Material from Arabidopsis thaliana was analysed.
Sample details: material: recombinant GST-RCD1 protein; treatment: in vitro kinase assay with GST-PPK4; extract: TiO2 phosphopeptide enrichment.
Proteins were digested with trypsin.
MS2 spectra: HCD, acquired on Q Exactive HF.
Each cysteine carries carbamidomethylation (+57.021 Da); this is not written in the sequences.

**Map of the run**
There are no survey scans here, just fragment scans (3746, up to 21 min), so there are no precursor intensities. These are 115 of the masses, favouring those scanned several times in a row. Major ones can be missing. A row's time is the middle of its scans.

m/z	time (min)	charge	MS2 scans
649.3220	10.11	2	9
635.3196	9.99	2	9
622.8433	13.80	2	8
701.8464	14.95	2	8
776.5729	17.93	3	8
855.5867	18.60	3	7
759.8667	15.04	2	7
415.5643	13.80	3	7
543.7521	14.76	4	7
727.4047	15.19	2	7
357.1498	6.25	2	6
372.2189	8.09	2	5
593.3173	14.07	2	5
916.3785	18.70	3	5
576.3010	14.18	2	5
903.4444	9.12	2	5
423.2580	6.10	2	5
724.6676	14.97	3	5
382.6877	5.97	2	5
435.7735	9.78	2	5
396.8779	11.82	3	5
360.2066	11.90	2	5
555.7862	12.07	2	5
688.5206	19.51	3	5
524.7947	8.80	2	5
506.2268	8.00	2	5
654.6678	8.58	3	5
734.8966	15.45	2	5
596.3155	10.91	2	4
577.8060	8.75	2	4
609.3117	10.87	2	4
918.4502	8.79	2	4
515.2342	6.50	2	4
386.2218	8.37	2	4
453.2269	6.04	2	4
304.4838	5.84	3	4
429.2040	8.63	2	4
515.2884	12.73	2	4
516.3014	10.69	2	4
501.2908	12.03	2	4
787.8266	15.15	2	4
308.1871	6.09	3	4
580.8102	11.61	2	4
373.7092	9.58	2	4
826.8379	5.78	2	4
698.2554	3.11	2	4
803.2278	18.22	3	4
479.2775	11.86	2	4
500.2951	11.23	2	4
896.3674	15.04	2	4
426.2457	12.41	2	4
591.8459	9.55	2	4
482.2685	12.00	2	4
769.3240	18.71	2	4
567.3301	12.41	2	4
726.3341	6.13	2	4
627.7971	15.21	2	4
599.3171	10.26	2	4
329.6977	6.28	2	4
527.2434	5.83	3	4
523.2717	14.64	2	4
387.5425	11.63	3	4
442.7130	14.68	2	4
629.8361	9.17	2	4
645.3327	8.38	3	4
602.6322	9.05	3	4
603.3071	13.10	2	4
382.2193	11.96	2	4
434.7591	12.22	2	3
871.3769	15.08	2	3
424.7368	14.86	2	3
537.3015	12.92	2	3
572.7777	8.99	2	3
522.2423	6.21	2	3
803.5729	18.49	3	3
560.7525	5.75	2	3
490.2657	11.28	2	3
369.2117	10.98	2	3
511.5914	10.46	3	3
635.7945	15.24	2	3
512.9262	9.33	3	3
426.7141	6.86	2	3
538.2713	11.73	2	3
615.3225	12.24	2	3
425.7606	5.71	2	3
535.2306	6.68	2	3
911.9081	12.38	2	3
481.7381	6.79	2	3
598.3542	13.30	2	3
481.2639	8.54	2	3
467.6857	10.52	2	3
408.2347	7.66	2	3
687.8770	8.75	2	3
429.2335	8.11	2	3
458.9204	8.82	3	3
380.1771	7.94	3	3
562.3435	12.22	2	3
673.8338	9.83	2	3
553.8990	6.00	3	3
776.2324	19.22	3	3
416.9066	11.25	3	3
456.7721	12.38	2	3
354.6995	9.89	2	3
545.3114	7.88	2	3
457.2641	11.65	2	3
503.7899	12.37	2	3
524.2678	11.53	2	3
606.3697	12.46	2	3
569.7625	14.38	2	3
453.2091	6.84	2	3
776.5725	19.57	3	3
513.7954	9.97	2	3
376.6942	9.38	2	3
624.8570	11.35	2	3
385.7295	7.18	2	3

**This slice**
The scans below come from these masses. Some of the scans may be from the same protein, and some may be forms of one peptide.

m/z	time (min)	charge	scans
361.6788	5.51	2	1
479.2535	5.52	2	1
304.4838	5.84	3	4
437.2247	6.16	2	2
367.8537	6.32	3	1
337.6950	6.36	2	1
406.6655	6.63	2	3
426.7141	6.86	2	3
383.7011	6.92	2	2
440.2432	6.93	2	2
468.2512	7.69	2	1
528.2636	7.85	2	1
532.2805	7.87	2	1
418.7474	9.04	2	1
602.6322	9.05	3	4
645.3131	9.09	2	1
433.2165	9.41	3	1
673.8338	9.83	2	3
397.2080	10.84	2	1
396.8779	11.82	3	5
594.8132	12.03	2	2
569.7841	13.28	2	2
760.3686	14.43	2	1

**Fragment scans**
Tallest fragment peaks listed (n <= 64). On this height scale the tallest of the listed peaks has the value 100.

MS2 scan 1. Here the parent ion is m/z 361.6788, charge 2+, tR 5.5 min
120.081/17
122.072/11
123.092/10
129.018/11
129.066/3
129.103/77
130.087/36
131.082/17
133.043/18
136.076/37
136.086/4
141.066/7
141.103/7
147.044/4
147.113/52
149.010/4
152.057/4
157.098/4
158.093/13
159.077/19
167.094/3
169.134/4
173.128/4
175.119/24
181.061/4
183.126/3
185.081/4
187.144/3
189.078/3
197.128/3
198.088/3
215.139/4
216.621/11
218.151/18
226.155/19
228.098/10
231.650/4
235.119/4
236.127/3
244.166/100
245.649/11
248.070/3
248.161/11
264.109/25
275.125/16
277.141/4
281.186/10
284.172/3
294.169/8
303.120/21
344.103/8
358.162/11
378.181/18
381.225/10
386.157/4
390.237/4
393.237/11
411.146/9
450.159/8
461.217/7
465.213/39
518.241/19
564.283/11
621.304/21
Proposed sequence: TGVSCAK
Certainty: 99%
From: Inactive poly [ADP-ribose] polymerase RCD1 (RCD1, Q8RY59)
Peaks accounted for:
- y1-H2O, 129.103
- y1, 147.113
- y4, 465.213
- y1-NH3, 130.087
- y6, 621.304
- b2, 159.077
- y2, 218.151
- imm. C(cam), 133.043
- y3, 378.181
- a2, 131.082
- y5, 564.283
- b2-H2O, 141.066

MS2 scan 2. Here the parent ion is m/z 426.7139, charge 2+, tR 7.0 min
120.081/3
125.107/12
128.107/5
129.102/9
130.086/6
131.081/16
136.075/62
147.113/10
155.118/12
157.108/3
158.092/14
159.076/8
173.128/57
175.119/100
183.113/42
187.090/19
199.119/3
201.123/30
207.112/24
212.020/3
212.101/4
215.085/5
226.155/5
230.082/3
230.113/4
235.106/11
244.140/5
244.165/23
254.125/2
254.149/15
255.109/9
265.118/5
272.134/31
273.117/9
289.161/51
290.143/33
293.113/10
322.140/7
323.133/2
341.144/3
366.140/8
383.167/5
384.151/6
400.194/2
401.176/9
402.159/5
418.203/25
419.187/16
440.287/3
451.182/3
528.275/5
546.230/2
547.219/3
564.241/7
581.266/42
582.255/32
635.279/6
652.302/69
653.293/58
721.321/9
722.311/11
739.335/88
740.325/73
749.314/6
Proposed sequence: LSAYENR
Certainty: 99%
From: Inactive poly [ADP-ribose] polymerase RCD1 (RCD1, Q8RY59)
Peaks accounted for:
- y1, 175.119
- y6, 739.335
- y5, 652.302
- imm. Y, 136.075
- a2, 173.128
- y2, 289.161
- y4, 581.266
- b2-H2O, 183.113
- y2-NH3, 272.134
- b2, 201.123
- y3, 418.203
- internal AY-CO, 207.112
- a3, 244.165
- internal SA-CO, 131.081
- b3-H2O, 254.149
- y1-NH3, 158.092
- y6-NH3, 722.311
- internal AY, 235.106
- internal YE, 293.113
- y3-NH3, 401.176
- y6-H2O, 721.321
- internal SA, 159.076
- y4-NH3, 564.241
- internal SAY, 322.140
- y5-NH3, 635.279
- internal YE-CO, 265.118
- y1-H2O, 157.108
- internal SAYE, 451.182
- y3-H2O, 400.194

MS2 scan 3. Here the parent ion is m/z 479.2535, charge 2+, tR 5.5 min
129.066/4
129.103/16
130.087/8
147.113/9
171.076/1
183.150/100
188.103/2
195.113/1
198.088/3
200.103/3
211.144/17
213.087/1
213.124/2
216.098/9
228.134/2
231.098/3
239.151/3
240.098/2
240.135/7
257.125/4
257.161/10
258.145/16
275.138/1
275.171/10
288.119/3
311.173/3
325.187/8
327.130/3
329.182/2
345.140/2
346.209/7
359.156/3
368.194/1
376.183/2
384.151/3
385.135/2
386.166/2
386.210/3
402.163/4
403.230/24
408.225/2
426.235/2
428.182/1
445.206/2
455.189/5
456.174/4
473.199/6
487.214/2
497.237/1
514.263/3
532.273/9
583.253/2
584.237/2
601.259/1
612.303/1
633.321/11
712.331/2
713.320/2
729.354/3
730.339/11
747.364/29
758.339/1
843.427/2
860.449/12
Proposed sequence: PINTEGAQK
Certainty: 99%
From: non-specific serine/threonine protein kinase (AT9943_LOCUS10940, A0A7G2EPX0)
Peaks accounted for:
- a2, 183.150
- y7, 747.364
- y4, 403.230
- b2, 211.144
- y2-NH3, 258.145
- y1-H2O, 129.103
- y8, 860.449
- y7-NH3, 730.339
- y6, 633.321
- y2, 275.171
- y2-H2O, 257.161
- y5, 532.273
- y1, 147.113
- internal NT, 216.098
- y1-NH3, 130.087
- b3, 325.187
- y3, 346.209
- internal GAQ, 257.125
- internal GA, 129.066
- internal NTEG, 402.163
- y5-H2O, 514.263
- y7-H2O, 729.354
- internal TEGA, 359.156
- internal AQ, 200.103
- internal NT-H2O, 198.088
- internal NTE-H2O, 327.130
- internal TE, 231.098
- internal TEG, 288.119
- internal NTE, 345.140
- b4, 426.235
- internal IN, 228.134
- y8-NH3, 843.427
- internal NT-CO, 188.103
- y3-NH3, 329.182
- internal EGAQ, 386.166
- b4-H2O, 408.225
- internal TE-H2O, 213.087
- b6, 612.303

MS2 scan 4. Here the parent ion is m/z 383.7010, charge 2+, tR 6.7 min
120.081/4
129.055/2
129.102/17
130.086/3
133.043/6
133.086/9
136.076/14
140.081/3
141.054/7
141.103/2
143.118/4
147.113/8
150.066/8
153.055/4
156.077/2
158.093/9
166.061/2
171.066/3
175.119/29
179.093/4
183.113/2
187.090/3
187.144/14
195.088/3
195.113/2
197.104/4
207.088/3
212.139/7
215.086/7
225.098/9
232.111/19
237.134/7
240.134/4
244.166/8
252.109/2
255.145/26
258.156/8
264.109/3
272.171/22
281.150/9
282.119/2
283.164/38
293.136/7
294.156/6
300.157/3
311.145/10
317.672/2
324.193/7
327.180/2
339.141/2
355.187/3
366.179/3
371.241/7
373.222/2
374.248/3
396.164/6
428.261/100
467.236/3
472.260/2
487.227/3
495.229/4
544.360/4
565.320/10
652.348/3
Proposed sequence: GGSHGVPR
Certainty: 99%
From: non-specific serine/threonine protein kinase (AT9943_LOCUS10940, A0A7G2EPX0)
Peaks accounted for:
- y4, 428.261
- y5++, 283.164
- y1, 175.119
- y2-NH3, 255.145
- y2, 272.171
- a4, 311.145
- y5, 565.320
- y1-NH3, 158.093
- internal SH, 225.098
- y3, 371.241
- internal HGV, 294.156
- b5, 396.164
- internal SH-CO, 197.104
- b6, 495.229
- internal HG, 195.088
- internal SH-H2O, 207.088
- internal GSH-H2O, 264.109
- a6, 467.236
- y6, 652.348
- y7++, 355.187
- y6-H2O++, 317.672
- internal GSH, 282.119
- b4, 339.141

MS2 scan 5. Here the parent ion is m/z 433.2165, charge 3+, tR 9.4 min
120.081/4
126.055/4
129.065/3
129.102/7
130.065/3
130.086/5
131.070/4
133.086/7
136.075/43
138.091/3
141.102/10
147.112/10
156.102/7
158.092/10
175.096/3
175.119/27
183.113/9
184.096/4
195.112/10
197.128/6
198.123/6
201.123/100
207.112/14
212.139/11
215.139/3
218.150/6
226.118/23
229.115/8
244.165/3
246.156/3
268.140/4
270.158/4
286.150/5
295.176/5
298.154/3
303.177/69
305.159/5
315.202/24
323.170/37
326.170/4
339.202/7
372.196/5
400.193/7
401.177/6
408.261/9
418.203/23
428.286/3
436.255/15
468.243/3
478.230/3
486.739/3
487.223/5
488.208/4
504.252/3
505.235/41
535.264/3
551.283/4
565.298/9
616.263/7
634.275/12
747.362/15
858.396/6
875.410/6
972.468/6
Proposed sequence: DLPPQLESN[Deamidated]GAR
Certainty: 99%
From: a variant or close relative of Inactive poly [ADP-ribose] polymerase RCD1 (RCD1, Q8RY59)
Peaks accounted for:
- a2, 201.123
- y3, 303.177
- y5, 505.235
- internal PPQ, 323.170
- y1, 175.119
- internal PQ, 226.118
- y4, 418.203
- internal LPPQ, 436.255
- y7, 747.362
- y6, 634.275
- y1-NH3, 158.092
- internal PP, 195.112
- internal PPQLE, 565.298
- b2, 229.115
- y4-H2O, 400.193
- y6-H2O, 616.263
- internal PQL, 339.202
- y8-NH3, 858.396
- y9, 972.468
- y4-NH3, 401.177
- internal PQ-CO, 198.123
- y3-NH3, 286.150
- y5-H2O, 487.223
- b5, 551.283
- y5-NH3, 488.208
- b3, 326.170
- y10++, 535.264
- y2, 246.156
- y9++, 486.739
- y9-NH3++, 478.230
- internal PQLE, 468.243
- internal GA, 129.065

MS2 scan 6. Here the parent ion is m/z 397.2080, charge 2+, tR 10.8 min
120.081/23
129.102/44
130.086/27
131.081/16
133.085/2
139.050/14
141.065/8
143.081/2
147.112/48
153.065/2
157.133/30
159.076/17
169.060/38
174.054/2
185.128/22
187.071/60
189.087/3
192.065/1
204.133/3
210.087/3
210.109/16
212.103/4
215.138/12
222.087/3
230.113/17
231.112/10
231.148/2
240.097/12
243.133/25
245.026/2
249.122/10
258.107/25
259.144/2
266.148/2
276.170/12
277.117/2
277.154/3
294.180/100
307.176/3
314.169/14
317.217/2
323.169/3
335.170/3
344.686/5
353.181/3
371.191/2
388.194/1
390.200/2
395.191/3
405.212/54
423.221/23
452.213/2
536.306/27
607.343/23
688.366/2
Proposed sequence: [Formyl]-SAAIEFK
Certainty: 80%
Other contenders: S[Formyl]AAIEFK (prob. 5%)
Positional isomers that this scan does not fully resolve.
From: Inactive poly [ADP-ribose] polymerase RCD1 (RCD1, Q8RY59)
Peaks accounted for under the best match:
- y2, 294.180
- b2, 187.071
- y3-H2O, 405.212
- y1, 147.112
- y1-H2O, 129.102
- b2-H2O, 169.060
- internal AI-CO, 157.133
- y1-NH3, 130.086
- y4, 536.306
- internal IE, 243.133
- b3, 258.107
- y5, 607.343
- y3, 423.221
- imm. F, 120.081
- internal AI, 185.128
- a3, 230.113
- a2, 159.076
- internal AIE, 314.169
- b3-H2O, 240.097
- y2-H2O, 276.170
- internal IE-CO, 215.138
- internal EF-CO, 249.122
- b4-H2O, 353.181
- y2-NH3, 277.154
- internal EF, 277.117
- internal AA, 143.081
- b4, 371.191
- internal IEF, 390.200

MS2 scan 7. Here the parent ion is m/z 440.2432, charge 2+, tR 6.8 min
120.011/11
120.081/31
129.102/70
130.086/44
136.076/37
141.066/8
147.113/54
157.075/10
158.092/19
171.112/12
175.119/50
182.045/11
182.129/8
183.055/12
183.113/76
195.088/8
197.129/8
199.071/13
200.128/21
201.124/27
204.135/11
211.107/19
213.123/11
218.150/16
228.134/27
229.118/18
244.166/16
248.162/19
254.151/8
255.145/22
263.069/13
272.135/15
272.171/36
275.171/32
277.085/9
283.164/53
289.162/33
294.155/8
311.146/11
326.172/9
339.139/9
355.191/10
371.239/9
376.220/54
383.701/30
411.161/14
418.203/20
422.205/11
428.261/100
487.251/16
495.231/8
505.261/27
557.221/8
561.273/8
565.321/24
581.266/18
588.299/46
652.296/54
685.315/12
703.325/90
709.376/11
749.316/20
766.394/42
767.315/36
Compared with scan 4, this peptide measures about 113.08 Da heavier. Recurring here: that scan's y1, y2, y3, y4, y5, y5++ and y7++.
Proposed sequence: LGGSHGVPR
Certainty: 99%
From: non-specific serine/threonine protein kinase (AT9943_LOCUS10940, A0A7G2EPX0)
Peaks accounted for:
- y4, 428.261
- y5++, 283.164
- y1, 175.119
- y8, 766.394
- y2, 272.171
- y8++, 383.701
- b3, 228.134
- y5, 565.321
- y2-NH3, 255.145
- y1-NH3, 158.092
- b2, 171.112
- y7, 709.376
- y7++, 355.191
- internal GGSH, 339.139
- y3, 371.239
- internal GVP, 254.151
- internal HGV, 294.155

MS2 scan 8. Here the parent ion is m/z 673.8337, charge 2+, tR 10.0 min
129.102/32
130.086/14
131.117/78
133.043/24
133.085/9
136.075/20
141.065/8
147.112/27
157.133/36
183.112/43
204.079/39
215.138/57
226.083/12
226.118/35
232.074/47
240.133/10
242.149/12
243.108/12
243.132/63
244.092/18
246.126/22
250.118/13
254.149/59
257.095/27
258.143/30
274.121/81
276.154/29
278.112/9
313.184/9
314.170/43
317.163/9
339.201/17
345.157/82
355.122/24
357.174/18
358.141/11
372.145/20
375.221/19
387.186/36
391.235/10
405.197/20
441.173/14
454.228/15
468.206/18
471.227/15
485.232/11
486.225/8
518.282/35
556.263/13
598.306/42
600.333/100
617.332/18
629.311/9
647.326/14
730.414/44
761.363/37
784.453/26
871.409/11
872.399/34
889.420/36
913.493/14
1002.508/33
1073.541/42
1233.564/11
Proposed sequence: ICAIQNELEEK
Certainty: 99%
From: Inactive poly [ADP-ribose] polymerase RCD1 (RCD1, Q8RY59)
Peaks accounted for:
- b3, 345.157
- b2, 274.121
- y9, 1073.541
- y6, 761.363
- y3-H2O, 387.186
- y7, 889.420
- y4, 518.282
- y7-NH3, 872.399
- y8, 1002.508
- y1-H2O, 129.102
- y2-H2O, 258.143
- y2, 276.154
- y1, 147.112
- imm. C(cam), 133.043
- a2, 246.126
- y3, 405.197
- internal NEL, 357.174
- y1-NH3, 130.086
- y5, 647.326
- y7-H2O, 871.409
- internal IQNE, 485.232
- y10, 1233.564
- internal AIQ, 313.184
- y5-H2O, 629.311
- a3, 317.163

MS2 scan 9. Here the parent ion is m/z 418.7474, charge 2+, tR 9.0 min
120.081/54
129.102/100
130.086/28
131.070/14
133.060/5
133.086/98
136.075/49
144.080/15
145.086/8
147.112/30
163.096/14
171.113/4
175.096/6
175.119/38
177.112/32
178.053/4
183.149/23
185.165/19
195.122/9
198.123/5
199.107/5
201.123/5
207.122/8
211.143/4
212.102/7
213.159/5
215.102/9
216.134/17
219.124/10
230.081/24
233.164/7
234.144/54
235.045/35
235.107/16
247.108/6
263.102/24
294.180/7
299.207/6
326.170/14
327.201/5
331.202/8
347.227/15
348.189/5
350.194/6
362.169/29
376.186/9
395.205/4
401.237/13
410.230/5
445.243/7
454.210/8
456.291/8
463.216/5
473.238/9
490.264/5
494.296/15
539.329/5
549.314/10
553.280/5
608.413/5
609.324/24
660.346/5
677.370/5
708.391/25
Proposed sequence: KVDFLSK
Certainty: 99%
From: Glutathione S-transferase class-mu 26 kDa isozyme (P08515, Schistosoma japonicum)
Peaks accounted for:
- y1-H2O, 129.102
- imm. F, 120.081
- y2, 234.144
- y1, 147.112
- internal VDF, 362.169
- y1-NH3, 130.086
- y6, 708.391
- y5, 609.324
- y2-H2O, 216.134
- y4, 494.296
- y3, 347.227
- b3-NH3, 326.170
- b4-NH3, 473.238
- internal DFL, 376.186
- internal FLS, 348.189
- internal DFLS, 463.216
- b4, 490.264
- p-NH3++, 410.230
- b2-NH3, 211.143

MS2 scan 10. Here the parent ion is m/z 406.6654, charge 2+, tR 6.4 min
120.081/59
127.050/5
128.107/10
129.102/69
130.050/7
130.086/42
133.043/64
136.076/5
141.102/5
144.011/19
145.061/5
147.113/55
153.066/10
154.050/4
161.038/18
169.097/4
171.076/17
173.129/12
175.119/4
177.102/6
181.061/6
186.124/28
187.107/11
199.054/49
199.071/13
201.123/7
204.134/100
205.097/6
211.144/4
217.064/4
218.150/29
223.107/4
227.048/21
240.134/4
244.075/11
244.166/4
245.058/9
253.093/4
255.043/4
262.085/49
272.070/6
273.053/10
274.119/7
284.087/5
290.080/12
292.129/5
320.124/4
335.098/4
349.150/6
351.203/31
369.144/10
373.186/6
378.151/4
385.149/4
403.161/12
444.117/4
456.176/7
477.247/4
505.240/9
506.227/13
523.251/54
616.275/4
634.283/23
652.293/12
Proposed sequence: CEDGFGK
Certainty: 99%
From: Inactive poly [ADP-ribose] polymerase RCD1 (RCD1, Q8RY59)
Peaks accounted for:
- y2, 204.134
- y1-H2O, 129.102
- a1, 133.043
- imm. F, 120.081
- y1, 147.113
- y5, 523.251
- a2, 262.085
- y1-NH3, 130.086
- y3, 351.203
- y2-H2O, 186.124
- y6-H2O, 634.283
- y5-NH3, 506.227
- b2, 290.080
- y6, 652.293
- y2-NH3, 187.107
- y5-H2O, 505.240
- internal GF-CO, 177.102
- b2-H2O, 272.070
- internal GF, 205.097
- internal DGF, 320.124
- b4-H2O, 444.117

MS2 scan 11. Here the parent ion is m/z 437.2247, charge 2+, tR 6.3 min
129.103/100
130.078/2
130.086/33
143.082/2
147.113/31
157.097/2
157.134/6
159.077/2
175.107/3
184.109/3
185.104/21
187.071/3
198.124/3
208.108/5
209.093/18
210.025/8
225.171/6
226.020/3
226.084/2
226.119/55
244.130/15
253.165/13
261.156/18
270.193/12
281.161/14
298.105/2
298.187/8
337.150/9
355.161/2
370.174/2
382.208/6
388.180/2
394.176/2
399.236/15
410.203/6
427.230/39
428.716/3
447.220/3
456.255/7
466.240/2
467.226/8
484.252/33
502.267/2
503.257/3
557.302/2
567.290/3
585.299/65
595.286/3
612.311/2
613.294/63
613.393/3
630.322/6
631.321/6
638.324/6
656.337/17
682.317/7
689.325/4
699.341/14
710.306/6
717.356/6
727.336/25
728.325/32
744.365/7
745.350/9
Proposed sequence: [Formyl]-RLEGENK
Certainty: 90%
From: Inactive poly [ADP-ribose] polymerase RCD1 (RCD1, Q8RY59)
Peaks accounted for:
- y1-H2O, 129.103
- a5, 585.299
- b5, 613.294
- b3, 427.230
- b4, 484.252
- y1-NH3, 130.086
- y1, 147.113
- b6, 727.336
- b1, 185.104
- y2, 261.156
- a3, 399.236
- y2-NH3, 244.130
- b2-NH3, 281.161
- a6, 699.341
- a2, 270.193
- b4-NH3, 467.226
- b2, 298.187
- a4, 456.255
- b3-NH3, 410.203
- b6-NH3, 710.306
- b5-H2O, 595.286
- y4, 447.220
- p-NH3++, 428.716
- internal EG, 187.071
- b4-H2O, 466.240
- internal EG-CO, 159.077

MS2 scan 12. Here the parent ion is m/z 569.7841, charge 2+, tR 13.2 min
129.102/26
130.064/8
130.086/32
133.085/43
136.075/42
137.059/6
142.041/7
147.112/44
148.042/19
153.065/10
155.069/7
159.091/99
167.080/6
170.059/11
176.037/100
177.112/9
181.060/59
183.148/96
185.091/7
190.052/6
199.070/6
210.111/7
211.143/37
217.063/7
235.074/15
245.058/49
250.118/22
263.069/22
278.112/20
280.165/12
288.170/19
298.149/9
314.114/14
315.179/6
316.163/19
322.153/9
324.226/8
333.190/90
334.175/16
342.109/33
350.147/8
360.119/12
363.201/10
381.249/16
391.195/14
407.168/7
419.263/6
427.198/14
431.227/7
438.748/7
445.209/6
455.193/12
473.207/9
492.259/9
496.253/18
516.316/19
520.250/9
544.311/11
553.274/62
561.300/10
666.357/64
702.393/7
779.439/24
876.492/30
Proposed sequence: [Formyl]-M[Oxidation]SPILGYWK
Certainty: 80%
Other contenders: M[Oxidation]S[Formyl]PILGYWK (prob. 5%)
Positional isomers that this scan does not fully resolve.
From: Glutathione S-transferase class-mu 26 kDa isozyme (P08515, Schistosoma japonicum)
Peaks accounted for under the best match:
- b1, 176.037
- imm. W, 159.091
- internal PI-CO, 183.148
- y2, 333.190
- y5, 666.357
- y4, 553.274
- b2-H2O, 245.058
- y1, 147.112
- imm. Y, 136.075
- internal PI, 211.143
- b3-H2O, 342.109
- y1-NH3, 130.086
- y7, 876.492
- y1-H2O, 129.102
- y6, 779.439
- b2, 263.069
- y2-NH3, 316.163
- a1, 148.042
- y3, 496.253
- internal LGY, 334.175
- internal PILG, 381.249
- a2, 235.074
- b3, 360.119
- b4-H2O, 455.193
- internal PILGY, 544.311
- b4, 473.207
- internal YW-CO, 322.153
- internal LGYW, 520.250
- internal PIL, 324.226
- internal YW, 350.147
- internal GYW, 407.168
- internal SP, 185.091
- y7++, 438.748
- y2-H2O, 315.179
- b2-CH4SO, 199.070
- a4, 445.209
- internal SP-H2O, 167.080

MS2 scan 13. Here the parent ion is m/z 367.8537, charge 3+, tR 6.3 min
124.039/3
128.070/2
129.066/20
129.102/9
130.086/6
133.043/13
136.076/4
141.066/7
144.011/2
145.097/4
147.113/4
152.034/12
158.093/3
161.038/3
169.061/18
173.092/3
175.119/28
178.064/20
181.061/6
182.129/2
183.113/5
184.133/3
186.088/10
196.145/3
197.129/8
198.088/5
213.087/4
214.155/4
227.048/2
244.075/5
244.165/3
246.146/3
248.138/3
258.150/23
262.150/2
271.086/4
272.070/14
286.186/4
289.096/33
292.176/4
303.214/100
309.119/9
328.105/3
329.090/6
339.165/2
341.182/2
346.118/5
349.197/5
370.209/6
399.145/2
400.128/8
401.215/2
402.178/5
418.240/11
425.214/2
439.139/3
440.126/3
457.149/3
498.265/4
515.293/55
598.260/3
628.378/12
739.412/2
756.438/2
Proposed sequence: GQCQIPDKR
Certainty: 99%
From: Inactive poly [ADP-ribose] polymerase RCD1 (RCD1, Q8RY59)
Peaks accounted for:
- y2, 303.214
- y4, 515.293
- internal QC, 289.096
- y1, 175.119
- y4++, 258.150
- b2-NH3, 169.061
- imm. C(cam), 133.043
- y5, 628.378
- y3, 418.240
- b2, 186.088
- b3-NH3, 329.090
- y6-NH3++, 370.209
- internal CQI, 402.178
- b3, 346.118
- y2-NH3, 286.186
- y4-NH3, 498.265
- internal PD, 213.087
- b4-NH3, 457.149
- a2, 158.093
- b3-H2O, 328.105
- internal PDK, 341.182
- y6-NH3, 739.412
- y3-NH3, 401.215
- y6, 756.438

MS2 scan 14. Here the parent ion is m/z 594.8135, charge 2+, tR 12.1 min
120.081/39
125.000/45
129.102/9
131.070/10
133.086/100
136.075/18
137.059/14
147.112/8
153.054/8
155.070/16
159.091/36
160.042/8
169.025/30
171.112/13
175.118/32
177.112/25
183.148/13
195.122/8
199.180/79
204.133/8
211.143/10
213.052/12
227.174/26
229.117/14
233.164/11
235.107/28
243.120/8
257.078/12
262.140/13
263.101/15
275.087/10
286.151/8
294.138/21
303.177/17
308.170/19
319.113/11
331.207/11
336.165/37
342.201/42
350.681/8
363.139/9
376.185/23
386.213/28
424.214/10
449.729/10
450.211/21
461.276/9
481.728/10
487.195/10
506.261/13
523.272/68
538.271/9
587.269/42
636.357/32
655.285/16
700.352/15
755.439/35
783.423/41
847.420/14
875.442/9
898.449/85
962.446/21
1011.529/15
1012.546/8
Proposed sequence: ILDFLHM[Oxidation]QR
Certainty: 99%
From: Inactive poly [ADP-ribose] polymerase RCD1 (RCD1, Q8RY59)
Peaks accounted for:
- y7-CH4SO, 898.449
- a2, 199.180
- y4-CH4SO, 523.272
- y4, 587.269
- b3, 342.201
- y6-CH4SO, 783.423
- imm. F, 120.081
- y1, 175.118
- y5-CH4SO, 636.357
- y3-CH4SO, 386.213
- b2, 227.174
- internal LDF, 376.185
- y3, 450.211
- y4++, 294.138
- y7, 962.446
- y2, 303.177
- y8-CH4SO, 1011.529
- y5, 700.352
- y6, 847.420
- y4-CH4SO++, 262.140
- y6++, 424.214
- y7++, 481.728
- y7-CH4SO++, 449.729
- y8++, 538.271
- y5++, 350.681
- y2-NH3, 286.151

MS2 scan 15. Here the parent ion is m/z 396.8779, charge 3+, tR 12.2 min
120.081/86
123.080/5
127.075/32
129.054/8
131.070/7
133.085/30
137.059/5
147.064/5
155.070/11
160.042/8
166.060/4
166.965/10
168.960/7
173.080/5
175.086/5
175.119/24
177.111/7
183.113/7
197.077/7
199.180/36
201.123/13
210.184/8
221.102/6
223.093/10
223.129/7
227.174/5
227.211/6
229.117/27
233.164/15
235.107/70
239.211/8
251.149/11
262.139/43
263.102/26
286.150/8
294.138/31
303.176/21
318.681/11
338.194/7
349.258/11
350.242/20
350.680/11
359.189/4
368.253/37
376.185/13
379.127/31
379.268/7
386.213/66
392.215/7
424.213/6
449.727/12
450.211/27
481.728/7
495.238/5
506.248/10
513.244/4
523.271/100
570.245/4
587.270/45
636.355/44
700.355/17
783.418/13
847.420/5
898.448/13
Same neutral mass as scan 14, in a different charge state and at about the same time. The peaks in common include scan 14's y3, y4, y4++, y5, y5++, y6, y6++ and y7++.
Proposed sequence: ILDFLHM[Oxidation]QR
Certainty: 99%
From: Inactive poly [ADP-ribose] polymerase RCD1 (RCD1, Q8RY59)
Peaks accounted for:
- y4-CH4SO, 523.271
- imm. F, 120.081
- y3-CH4SO, 386.213
- y4, 587.270
- y5-CH4SO, 636.355
- y4-CH4SO++, 262.139
- a2, 199.180
- y4++, 294.138
- y3, 450.211
- y1, 175.119
- y2, 303.176
- y5, 700.355
- internal LDF, 376.185
- y6-CH4SO, 783.418
- y7-CH4SO, 898.448
- y7-CH4SO++, 449.727
- y5-CH4SO++, 318.681
- y5++, 350.680
- y2-NH3, 286.150
- y6-CH4SO++, 392.215
- y7++, 481.728
- y6++, 424.213
- y6, 847.420
- b2, 227.174
- y4-NH3, 570.245
- internal DFLH, 513.244

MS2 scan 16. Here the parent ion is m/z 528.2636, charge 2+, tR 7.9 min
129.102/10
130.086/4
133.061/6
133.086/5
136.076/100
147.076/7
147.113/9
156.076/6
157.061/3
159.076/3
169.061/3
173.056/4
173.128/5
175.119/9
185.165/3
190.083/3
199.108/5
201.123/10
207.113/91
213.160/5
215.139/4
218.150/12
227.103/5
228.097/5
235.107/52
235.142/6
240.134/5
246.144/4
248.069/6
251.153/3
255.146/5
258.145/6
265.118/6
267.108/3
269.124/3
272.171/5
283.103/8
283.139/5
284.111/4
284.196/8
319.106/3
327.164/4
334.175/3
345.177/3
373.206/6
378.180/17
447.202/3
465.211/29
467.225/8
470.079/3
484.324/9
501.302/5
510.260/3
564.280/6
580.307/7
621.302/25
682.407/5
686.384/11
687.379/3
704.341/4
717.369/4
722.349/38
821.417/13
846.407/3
Relative to scan 1, this peptide measures about 333.17 Da heavier. Shared peaks include that scan's y1, y2, y3, y4, y5 and y6.
Proposed sequence: AYVTGVSCAK
Certainty: 99%
From: Inactive poly [ADP-ribose] polymerase RCD1 (RCD1, Q8RY59)
Peaks accounted for:
- imm. Y, 136.076
- a2, 207.113
- b2, 235.107
- y7, 722.349
- y4, 465.211
- y6, 621.302
- y3, 378.180
- y8, 821.417
- y2, 218.150
- y1-H2O, 129.102
- y2-NH3, 201.123
- y1, 147.113
- internal VTG, 258.145
- y5, 564.280
- internal SC, 248.069
- internal VTG-H2O, 240.134
- y1-NH3, 130.086
- y7-H2O, 704.341
- internal SCA, 319.106
- internal TG, 159.076
- b3, 334.175
- internal TGVS, 345.177
- y4-H2O, 447.202

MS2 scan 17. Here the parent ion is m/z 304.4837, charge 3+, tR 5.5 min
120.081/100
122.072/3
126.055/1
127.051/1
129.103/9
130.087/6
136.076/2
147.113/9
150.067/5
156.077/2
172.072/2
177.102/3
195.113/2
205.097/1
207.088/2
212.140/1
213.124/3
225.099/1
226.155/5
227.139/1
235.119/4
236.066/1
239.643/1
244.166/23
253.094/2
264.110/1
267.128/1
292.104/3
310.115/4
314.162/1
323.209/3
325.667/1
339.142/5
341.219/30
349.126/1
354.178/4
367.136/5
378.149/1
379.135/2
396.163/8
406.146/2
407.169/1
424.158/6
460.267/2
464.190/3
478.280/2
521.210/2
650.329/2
Proposed sequence: FGGGDHPPK
Certainty: 99%
From: Glutathione S-transferase class-mu 26 kDa isozyme (P08515, Schistosoma japonicum)
Peaks accounted for:
- imm. F, 120.081
- y3, 341.219
- y2, 244.166
- y1-H2O, 129.103
- y1, 147.113
- y1-NH3, 130.087
- internal GGDH, 367.136
- y2-H2O, 226.155
- internal HP, 235.119
- internal GDH, 310.115
- y7++, 354.178
- y3-H2O, 323.209
- a2, 177.102
- internal DH, 253.094
- y4-H2O, 460.267
- y4, 478.280
- y6, 650.329
- internal GGG, 172.072
- internal PP, 195.113
- y6++, 325.667
- internal DH-CO, 225.099
- b2, 205.097
- y2-NH3, 227.139
- y4++, 239.643
- internal GDHP, 407.169

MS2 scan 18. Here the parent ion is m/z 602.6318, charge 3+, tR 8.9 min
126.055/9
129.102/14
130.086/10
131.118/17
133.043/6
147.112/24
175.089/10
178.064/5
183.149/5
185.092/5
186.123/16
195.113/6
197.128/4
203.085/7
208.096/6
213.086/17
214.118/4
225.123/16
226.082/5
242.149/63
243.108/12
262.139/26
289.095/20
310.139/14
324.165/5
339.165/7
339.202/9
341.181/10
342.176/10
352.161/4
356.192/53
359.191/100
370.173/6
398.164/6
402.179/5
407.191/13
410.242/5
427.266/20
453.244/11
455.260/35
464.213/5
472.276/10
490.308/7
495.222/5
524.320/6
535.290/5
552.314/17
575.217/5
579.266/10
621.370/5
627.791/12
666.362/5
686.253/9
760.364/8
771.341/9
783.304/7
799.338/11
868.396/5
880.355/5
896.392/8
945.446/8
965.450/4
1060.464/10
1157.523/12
Proposed sequence: LQNVPPPN[Deamidated]GQCQIPDK
Certainty: 98%
From: Inactive poly [ADP-ribose] polymerase RCD1 (RCD1, Q8RY59)
Peaks accounted for:
- y3, 359.191
- b2, 242.149
- b3, 356.192
- b4, 455.260
- y2, 262.139
- y1, 147.112
- a4, 427.266
- internal QC, 289.095
- b5, 552.314
- internal PN[Deamidated], 213.086
- b2-NH3, 225.123
- internal NV-CO, 186.123
- y1-H2O, 129.102
- internal PPN[Deamidated], 310.139
- internal PPPN[Deamidated], 407.191
- y10, 1157.523
- y11++, 627.791
- internal QN, 243.108
- y1-NH3, 130.086
- y4, 472.276
- y3-H2O, 341.181
- y10++, 579.266
- internal QNV, 342.176
- y9, 1060.464
- internal PN[Deamidated]GQCQ, 686.253
- internal QIP, 339.202
- y6, 760.364
- y8, 945.446
- b3-NH3, 339.165
- internal PP, 195.113
- internal PN[Deamidated]GQ, 398.164
- imm. C(cam), 133.043
- a5, 524.320
- internal PN[Deamidated]-CO, 185.092
- internal CQI, 402.179
- internal PPN[Deamidated]GQ, 495.222
- b5-NH3, 535.290
- internal PPPN[Deamidated]G, 464.213
- internal NV, 214.118
- internal VP, 197.128

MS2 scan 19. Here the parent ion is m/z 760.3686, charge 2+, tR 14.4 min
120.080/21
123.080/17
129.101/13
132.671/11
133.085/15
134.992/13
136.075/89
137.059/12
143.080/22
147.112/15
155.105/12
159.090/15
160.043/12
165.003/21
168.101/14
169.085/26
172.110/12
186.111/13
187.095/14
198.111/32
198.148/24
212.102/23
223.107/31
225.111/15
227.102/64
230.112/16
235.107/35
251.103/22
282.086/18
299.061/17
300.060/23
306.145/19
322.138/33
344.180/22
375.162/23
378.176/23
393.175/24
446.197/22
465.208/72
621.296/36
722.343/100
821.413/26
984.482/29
Proposed sequence: AASYAAYVTGVSCAK as its M+1 isotope
Certainty: 99%
From: Inactive poly [ADP-ribose] polymerase RCD1 (RCD1, Q8RY59)
Peaks accounted for:
- y7, 722.343
- imm. Y, 136.075
- y4, 465.208
- y6, 621.296
- internal YA, 235.107
- internal ASY, 322.138
- internal SY-CO, 223.107
- y9, 984.482
- y8, 821.413
- b4, 393.175
- b4-H2O, 375.162
- b3-H2O, 212.102
- y3, 378.176
- b2, 143.080
- internal SY, 251.103
- b5-H2O, 446.197
- b3, 230.112
- y1, 147.112
- y1-H2O, 129.101

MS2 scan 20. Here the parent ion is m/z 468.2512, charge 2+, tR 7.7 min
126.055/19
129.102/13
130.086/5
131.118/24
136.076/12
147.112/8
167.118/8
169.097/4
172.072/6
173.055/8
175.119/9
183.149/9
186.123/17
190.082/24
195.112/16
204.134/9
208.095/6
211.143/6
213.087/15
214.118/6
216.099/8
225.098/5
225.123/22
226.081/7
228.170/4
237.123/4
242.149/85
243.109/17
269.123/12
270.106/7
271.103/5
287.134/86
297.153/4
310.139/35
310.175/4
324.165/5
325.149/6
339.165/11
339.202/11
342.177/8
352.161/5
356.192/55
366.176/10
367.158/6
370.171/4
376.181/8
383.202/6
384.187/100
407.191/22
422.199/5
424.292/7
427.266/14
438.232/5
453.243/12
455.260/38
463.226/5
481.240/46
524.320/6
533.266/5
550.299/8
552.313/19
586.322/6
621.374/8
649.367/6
Relative to scan 18, this peptide measures about 870.39 Da lighter. Recurring here: that scan's b2, b3, b4 and b5. Moved by the same mass: scan 18's y9 to 190.082 (y2 here), y10 to 287.134 (y3 here).
Proposed sequence: LQNVPPPNG
Certainty: 99%
From: Inactive poly [ADP-ribose] polymerase RCD1 (RCD1, Q8RY59)
Peaks accounted for:
- y4, 384.187
- y3, 287.134
- b2, 242.149
- b3, 356.192
- y5, 481.240
- b4, 455.260
- y2, 190.082
- b2-NH3, 225.123
- b5, 552.313
- internal QN, 243.109
- internal NV-CO, 186.123
- internal PP, 195.112
- a4, 427.266
- y3-H2O, 269.123
- b3-NH3, 339.165
- y4-H2O, 366.176
- a6, 621.374
- internal QNV, 342.177
- y2-NH3, 173.055
- internal PP-CO, 167.118
- y3-NH3, 270.106
- a5, 524.320
- b6, 649.367
- y2-H2O, 172.072
- internal NV, 214.118
- y4-NH3, 367.158
- b4-NH3, 438.232

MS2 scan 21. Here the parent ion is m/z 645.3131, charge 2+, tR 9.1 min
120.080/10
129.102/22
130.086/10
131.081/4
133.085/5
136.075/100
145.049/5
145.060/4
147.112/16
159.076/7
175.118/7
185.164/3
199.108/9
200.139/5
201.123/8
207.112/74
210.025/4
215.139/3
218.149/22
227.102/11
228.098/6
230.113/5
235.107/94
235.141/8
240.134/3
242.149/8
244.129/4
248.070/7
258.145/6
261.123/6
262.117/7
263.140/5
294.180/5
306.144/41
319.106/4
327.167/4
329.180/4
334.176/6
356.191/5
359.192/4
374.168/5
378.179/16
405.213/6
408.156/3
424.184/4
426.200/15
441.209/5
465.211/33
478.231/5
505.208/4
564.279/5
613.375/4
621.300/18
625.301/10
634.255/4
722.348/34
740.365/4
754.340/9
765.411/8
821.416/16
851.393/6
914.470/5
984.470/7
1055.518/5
Compared with scan 16, this peptide measures about 234.10 Da heavier. Recurring here: scan 16's y1, y2, y3, y4, y5, y6, y7 and y8.
Proposed sequence: YAAYVTGVSCAK
Certainty: 99%
From: Inactive poly [ADP-ribose] polymerase RCD1 (RCD1, Q8RY59)
Peaks accounted for:
- imm. Y, 136.075
- b2, 235.107
- a2, 207.112
- b3, 306.144
- y7, 722.348
- y4, 465.211
- y2, 218.149
- y1-H2O, 129.102
- y6, 621.300
- y3, 378.179
- y1, 147.112
- y8, 821.416
- y1-NH3, 130.086
- internal YV-CO, 235.141
- y2-NH3, 201.123
- internal TG, 159.076
- y9, 984.470
- internal SC, 248.070
- internal AYV, 334.176
- internal AAYV, 405.213
- internal VTG, 258.145
- internal YV, 263.140
- y10, 1055.518
- y2-H2O, 200.139
- y5, 564.279
- internal GVS, 244.129
- internal SCA, 319.106
- internal TG-CO, 131.081
- internal VTG-H2O, 240.134

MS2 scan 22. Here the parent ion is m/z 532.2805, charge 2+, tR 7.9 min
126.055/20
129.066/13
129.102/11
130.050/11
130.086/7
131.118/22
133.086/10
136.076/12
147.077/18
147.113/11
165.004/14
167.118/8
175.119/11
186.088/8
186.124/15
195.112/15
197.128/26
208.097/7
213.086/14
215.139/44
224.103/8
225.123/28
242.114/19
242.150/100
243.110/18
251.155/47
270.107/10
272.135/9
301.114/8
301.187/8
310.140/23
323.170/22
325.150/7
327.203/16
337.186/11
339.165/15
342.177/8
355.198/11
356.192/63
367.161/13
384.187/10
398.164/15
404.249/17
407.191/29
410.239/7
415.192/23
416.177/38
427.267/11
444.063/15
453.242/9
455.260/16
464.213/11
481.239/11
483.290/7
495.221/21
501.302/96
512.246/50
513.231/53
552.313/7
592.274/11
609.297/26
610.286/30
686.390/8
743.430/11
Against scan 20, the neutral mass is about 128.06 Da heavier. The peaks in common include scan 20's b2, b3, b4 and b5. Shifted by that mass: scan 20's y3 to 415.192 (y4 here), y4 to 512.246 (y5 here), y5 to 609.297 (y6 here).
Proposed sequence: LQNVPPPNGQ
Certainty: 99%
From: Inactive poly [ADP-ribose] polymerase RCD1 (RCD1, Q8RY59)
Peaks accounted for:
- b2, 242.150
- b3, 356.192
- y5, 512.246
- b2-NH3, 225.123
- y6, 609.297
- y4, 415.192
- y5-NH3, 495.221
- y1, 147.077
- b4, 455.260
- b3-NH3, 339.165
- y4-NH3, 398.164
- y1-H2O, 129.066
- y6-NH3, 592.274
- a4, 427.267
- y1-NH3, 130.050
- y3-NH3, 301.114
- internal QNV, 342.177
- y2-H2O, 186.088
- b5, 552.313

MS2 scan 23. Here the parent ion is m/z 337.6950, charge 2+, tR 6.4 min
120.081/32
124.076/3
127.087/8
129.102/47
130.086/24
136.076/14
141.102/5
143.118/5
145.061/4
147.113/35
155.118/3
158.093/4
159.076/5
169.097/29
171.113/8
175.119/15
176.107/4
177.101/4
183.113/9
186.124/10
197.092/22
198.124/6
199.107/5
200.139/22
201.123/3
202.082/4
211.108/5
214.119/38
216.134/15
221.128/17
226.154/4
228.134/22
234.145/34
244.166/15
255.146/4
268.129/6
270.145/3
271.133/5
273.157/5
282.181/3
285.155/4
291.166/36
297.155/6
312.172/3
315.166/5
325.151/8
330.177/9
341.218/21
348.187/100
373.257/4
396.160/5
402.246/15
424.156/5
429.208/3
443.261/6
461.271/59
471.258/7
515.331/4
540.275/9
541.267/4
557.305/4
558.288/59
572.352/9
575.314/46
Proposed sequence: VNLGGSK
Certainty: 99%
From: Keratin, type II cytoskeletal 1 (KRT1, P04264, Homo sapiens) (or a close relative), a common contaminant
Peaks accounted for:
- y4, 348.187
- y6-NH3, 558.288
- y5, 461.271
- y1-H2O, 129.102
- y6, 575.314
- b2, 214.119
- y3, 291.166
- y1, 147.113
- y2, 234.145
- y1-NH3, 130.086
- internal NL-CO, 200.139
- internal NL, 228.134
- b2-NH3, 197.092
- y2-H2O, 216.134
- a2, 186.124
- y4-H2O, 330.177
- internal LG, 171.113
- y5-H2O, 443.261
- internal LG-CO, 143.118
- y3-H2O, 273.157
- internal LGGS, 315.166
- internal GGS, 202.082
- internal GS, 145.061
- internal NLG, 285.155
- y6-H2O, 557.305

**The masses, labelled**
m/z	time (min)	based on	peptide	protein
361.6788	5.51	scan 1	TGVSCAK	RCD1
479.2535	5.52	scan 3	PINTEGAQK	non-specific serine/threonine protein kinase (A0A7G2EPX0)
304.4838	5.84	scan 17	FGGGDHPPK	Glutathione S-transferase class-mu 26 kDa isozyme (P08515)
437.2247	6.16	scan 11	[Formyl]-RLEGENK	RCD1
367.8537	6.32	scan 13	GQCQIPDKR	RCD1
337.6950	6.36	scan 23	VNLGGSK	KRT1 of Homo sapiens (or a close relative), a contaminant
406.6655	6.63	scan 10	CEDGFGK	RCD1
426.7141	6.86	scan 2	LSAYENR	RCD1
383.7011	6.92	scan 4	GGSHGVPR	non-specific serine/threonine protein kinase (A0A7G2EPX0)
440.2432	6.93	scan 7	LGGSHGVPR	non-specific serine/threonine protein kinase (A0A7G2EPX0)
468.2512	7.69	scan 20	LQNVPPPNG	RCD1
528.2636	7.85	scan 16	AYVTGVSCAK	RCD1
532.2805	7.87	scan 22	LQNVPPPNGQ	RCD1
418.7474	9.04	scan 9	KVDFLSK	Glutathione S-transferase class-mu 26 kDa isozyme (P08515)
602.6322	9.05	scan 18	LQNVPPPN[Deamidated]GQCQIPDK	RCD1
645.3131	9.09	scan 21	YAAYVTGVSCAK	RCD1
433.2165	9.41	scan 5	DLPPQLESN[Deamidated]GAR	a variant or close relative of RCD1
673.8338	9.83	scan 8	ICAIQNELEEK	RCD1
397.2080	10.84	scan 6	[Formyl]-SAAIEFK (site uncertain)	RCD1
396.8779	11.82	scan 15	ILDFLHM[Oxidation]QR	RCD1
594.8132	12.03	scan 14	ILDFLHM[Oxidation]QR	RCD1
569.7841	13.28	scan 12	[Formyl]-M[Oxidation]SPILGYWK (site uncertain)	Glutathione S-transferase class-mu 26 kDa isozyme (P08515)
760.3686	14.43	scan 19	AASYAAYVTGVSCAK as its M+1 isotope	RCD1

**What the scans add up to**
- Scans 1, 2, 5, 6, 8, 10, 11, 13, 14, 15, 16, 18, 19, 20, 21 and 22: 15 peptides of Inactive poly [ADP-ribose] polymerase RCD1 (RCD1, Q8RY59) or of its close relatives.
- Scans 3, 4 and 7: 3 peptides of non-specific serine/threonine protein kinase (AT9943_LOCUS10940, A0A7G2EPX0). These scans cover residues 370-378 and 596-604 of its 875 residues.
- Scans 9, 12 and 17: 3 peptides of Glutathione S-transferase class-mu 26 kDa isozyme (P08515, Schistosoma japonicum). These scans cover residues 1-9, 119-125 and 210-218 of its 218 residues.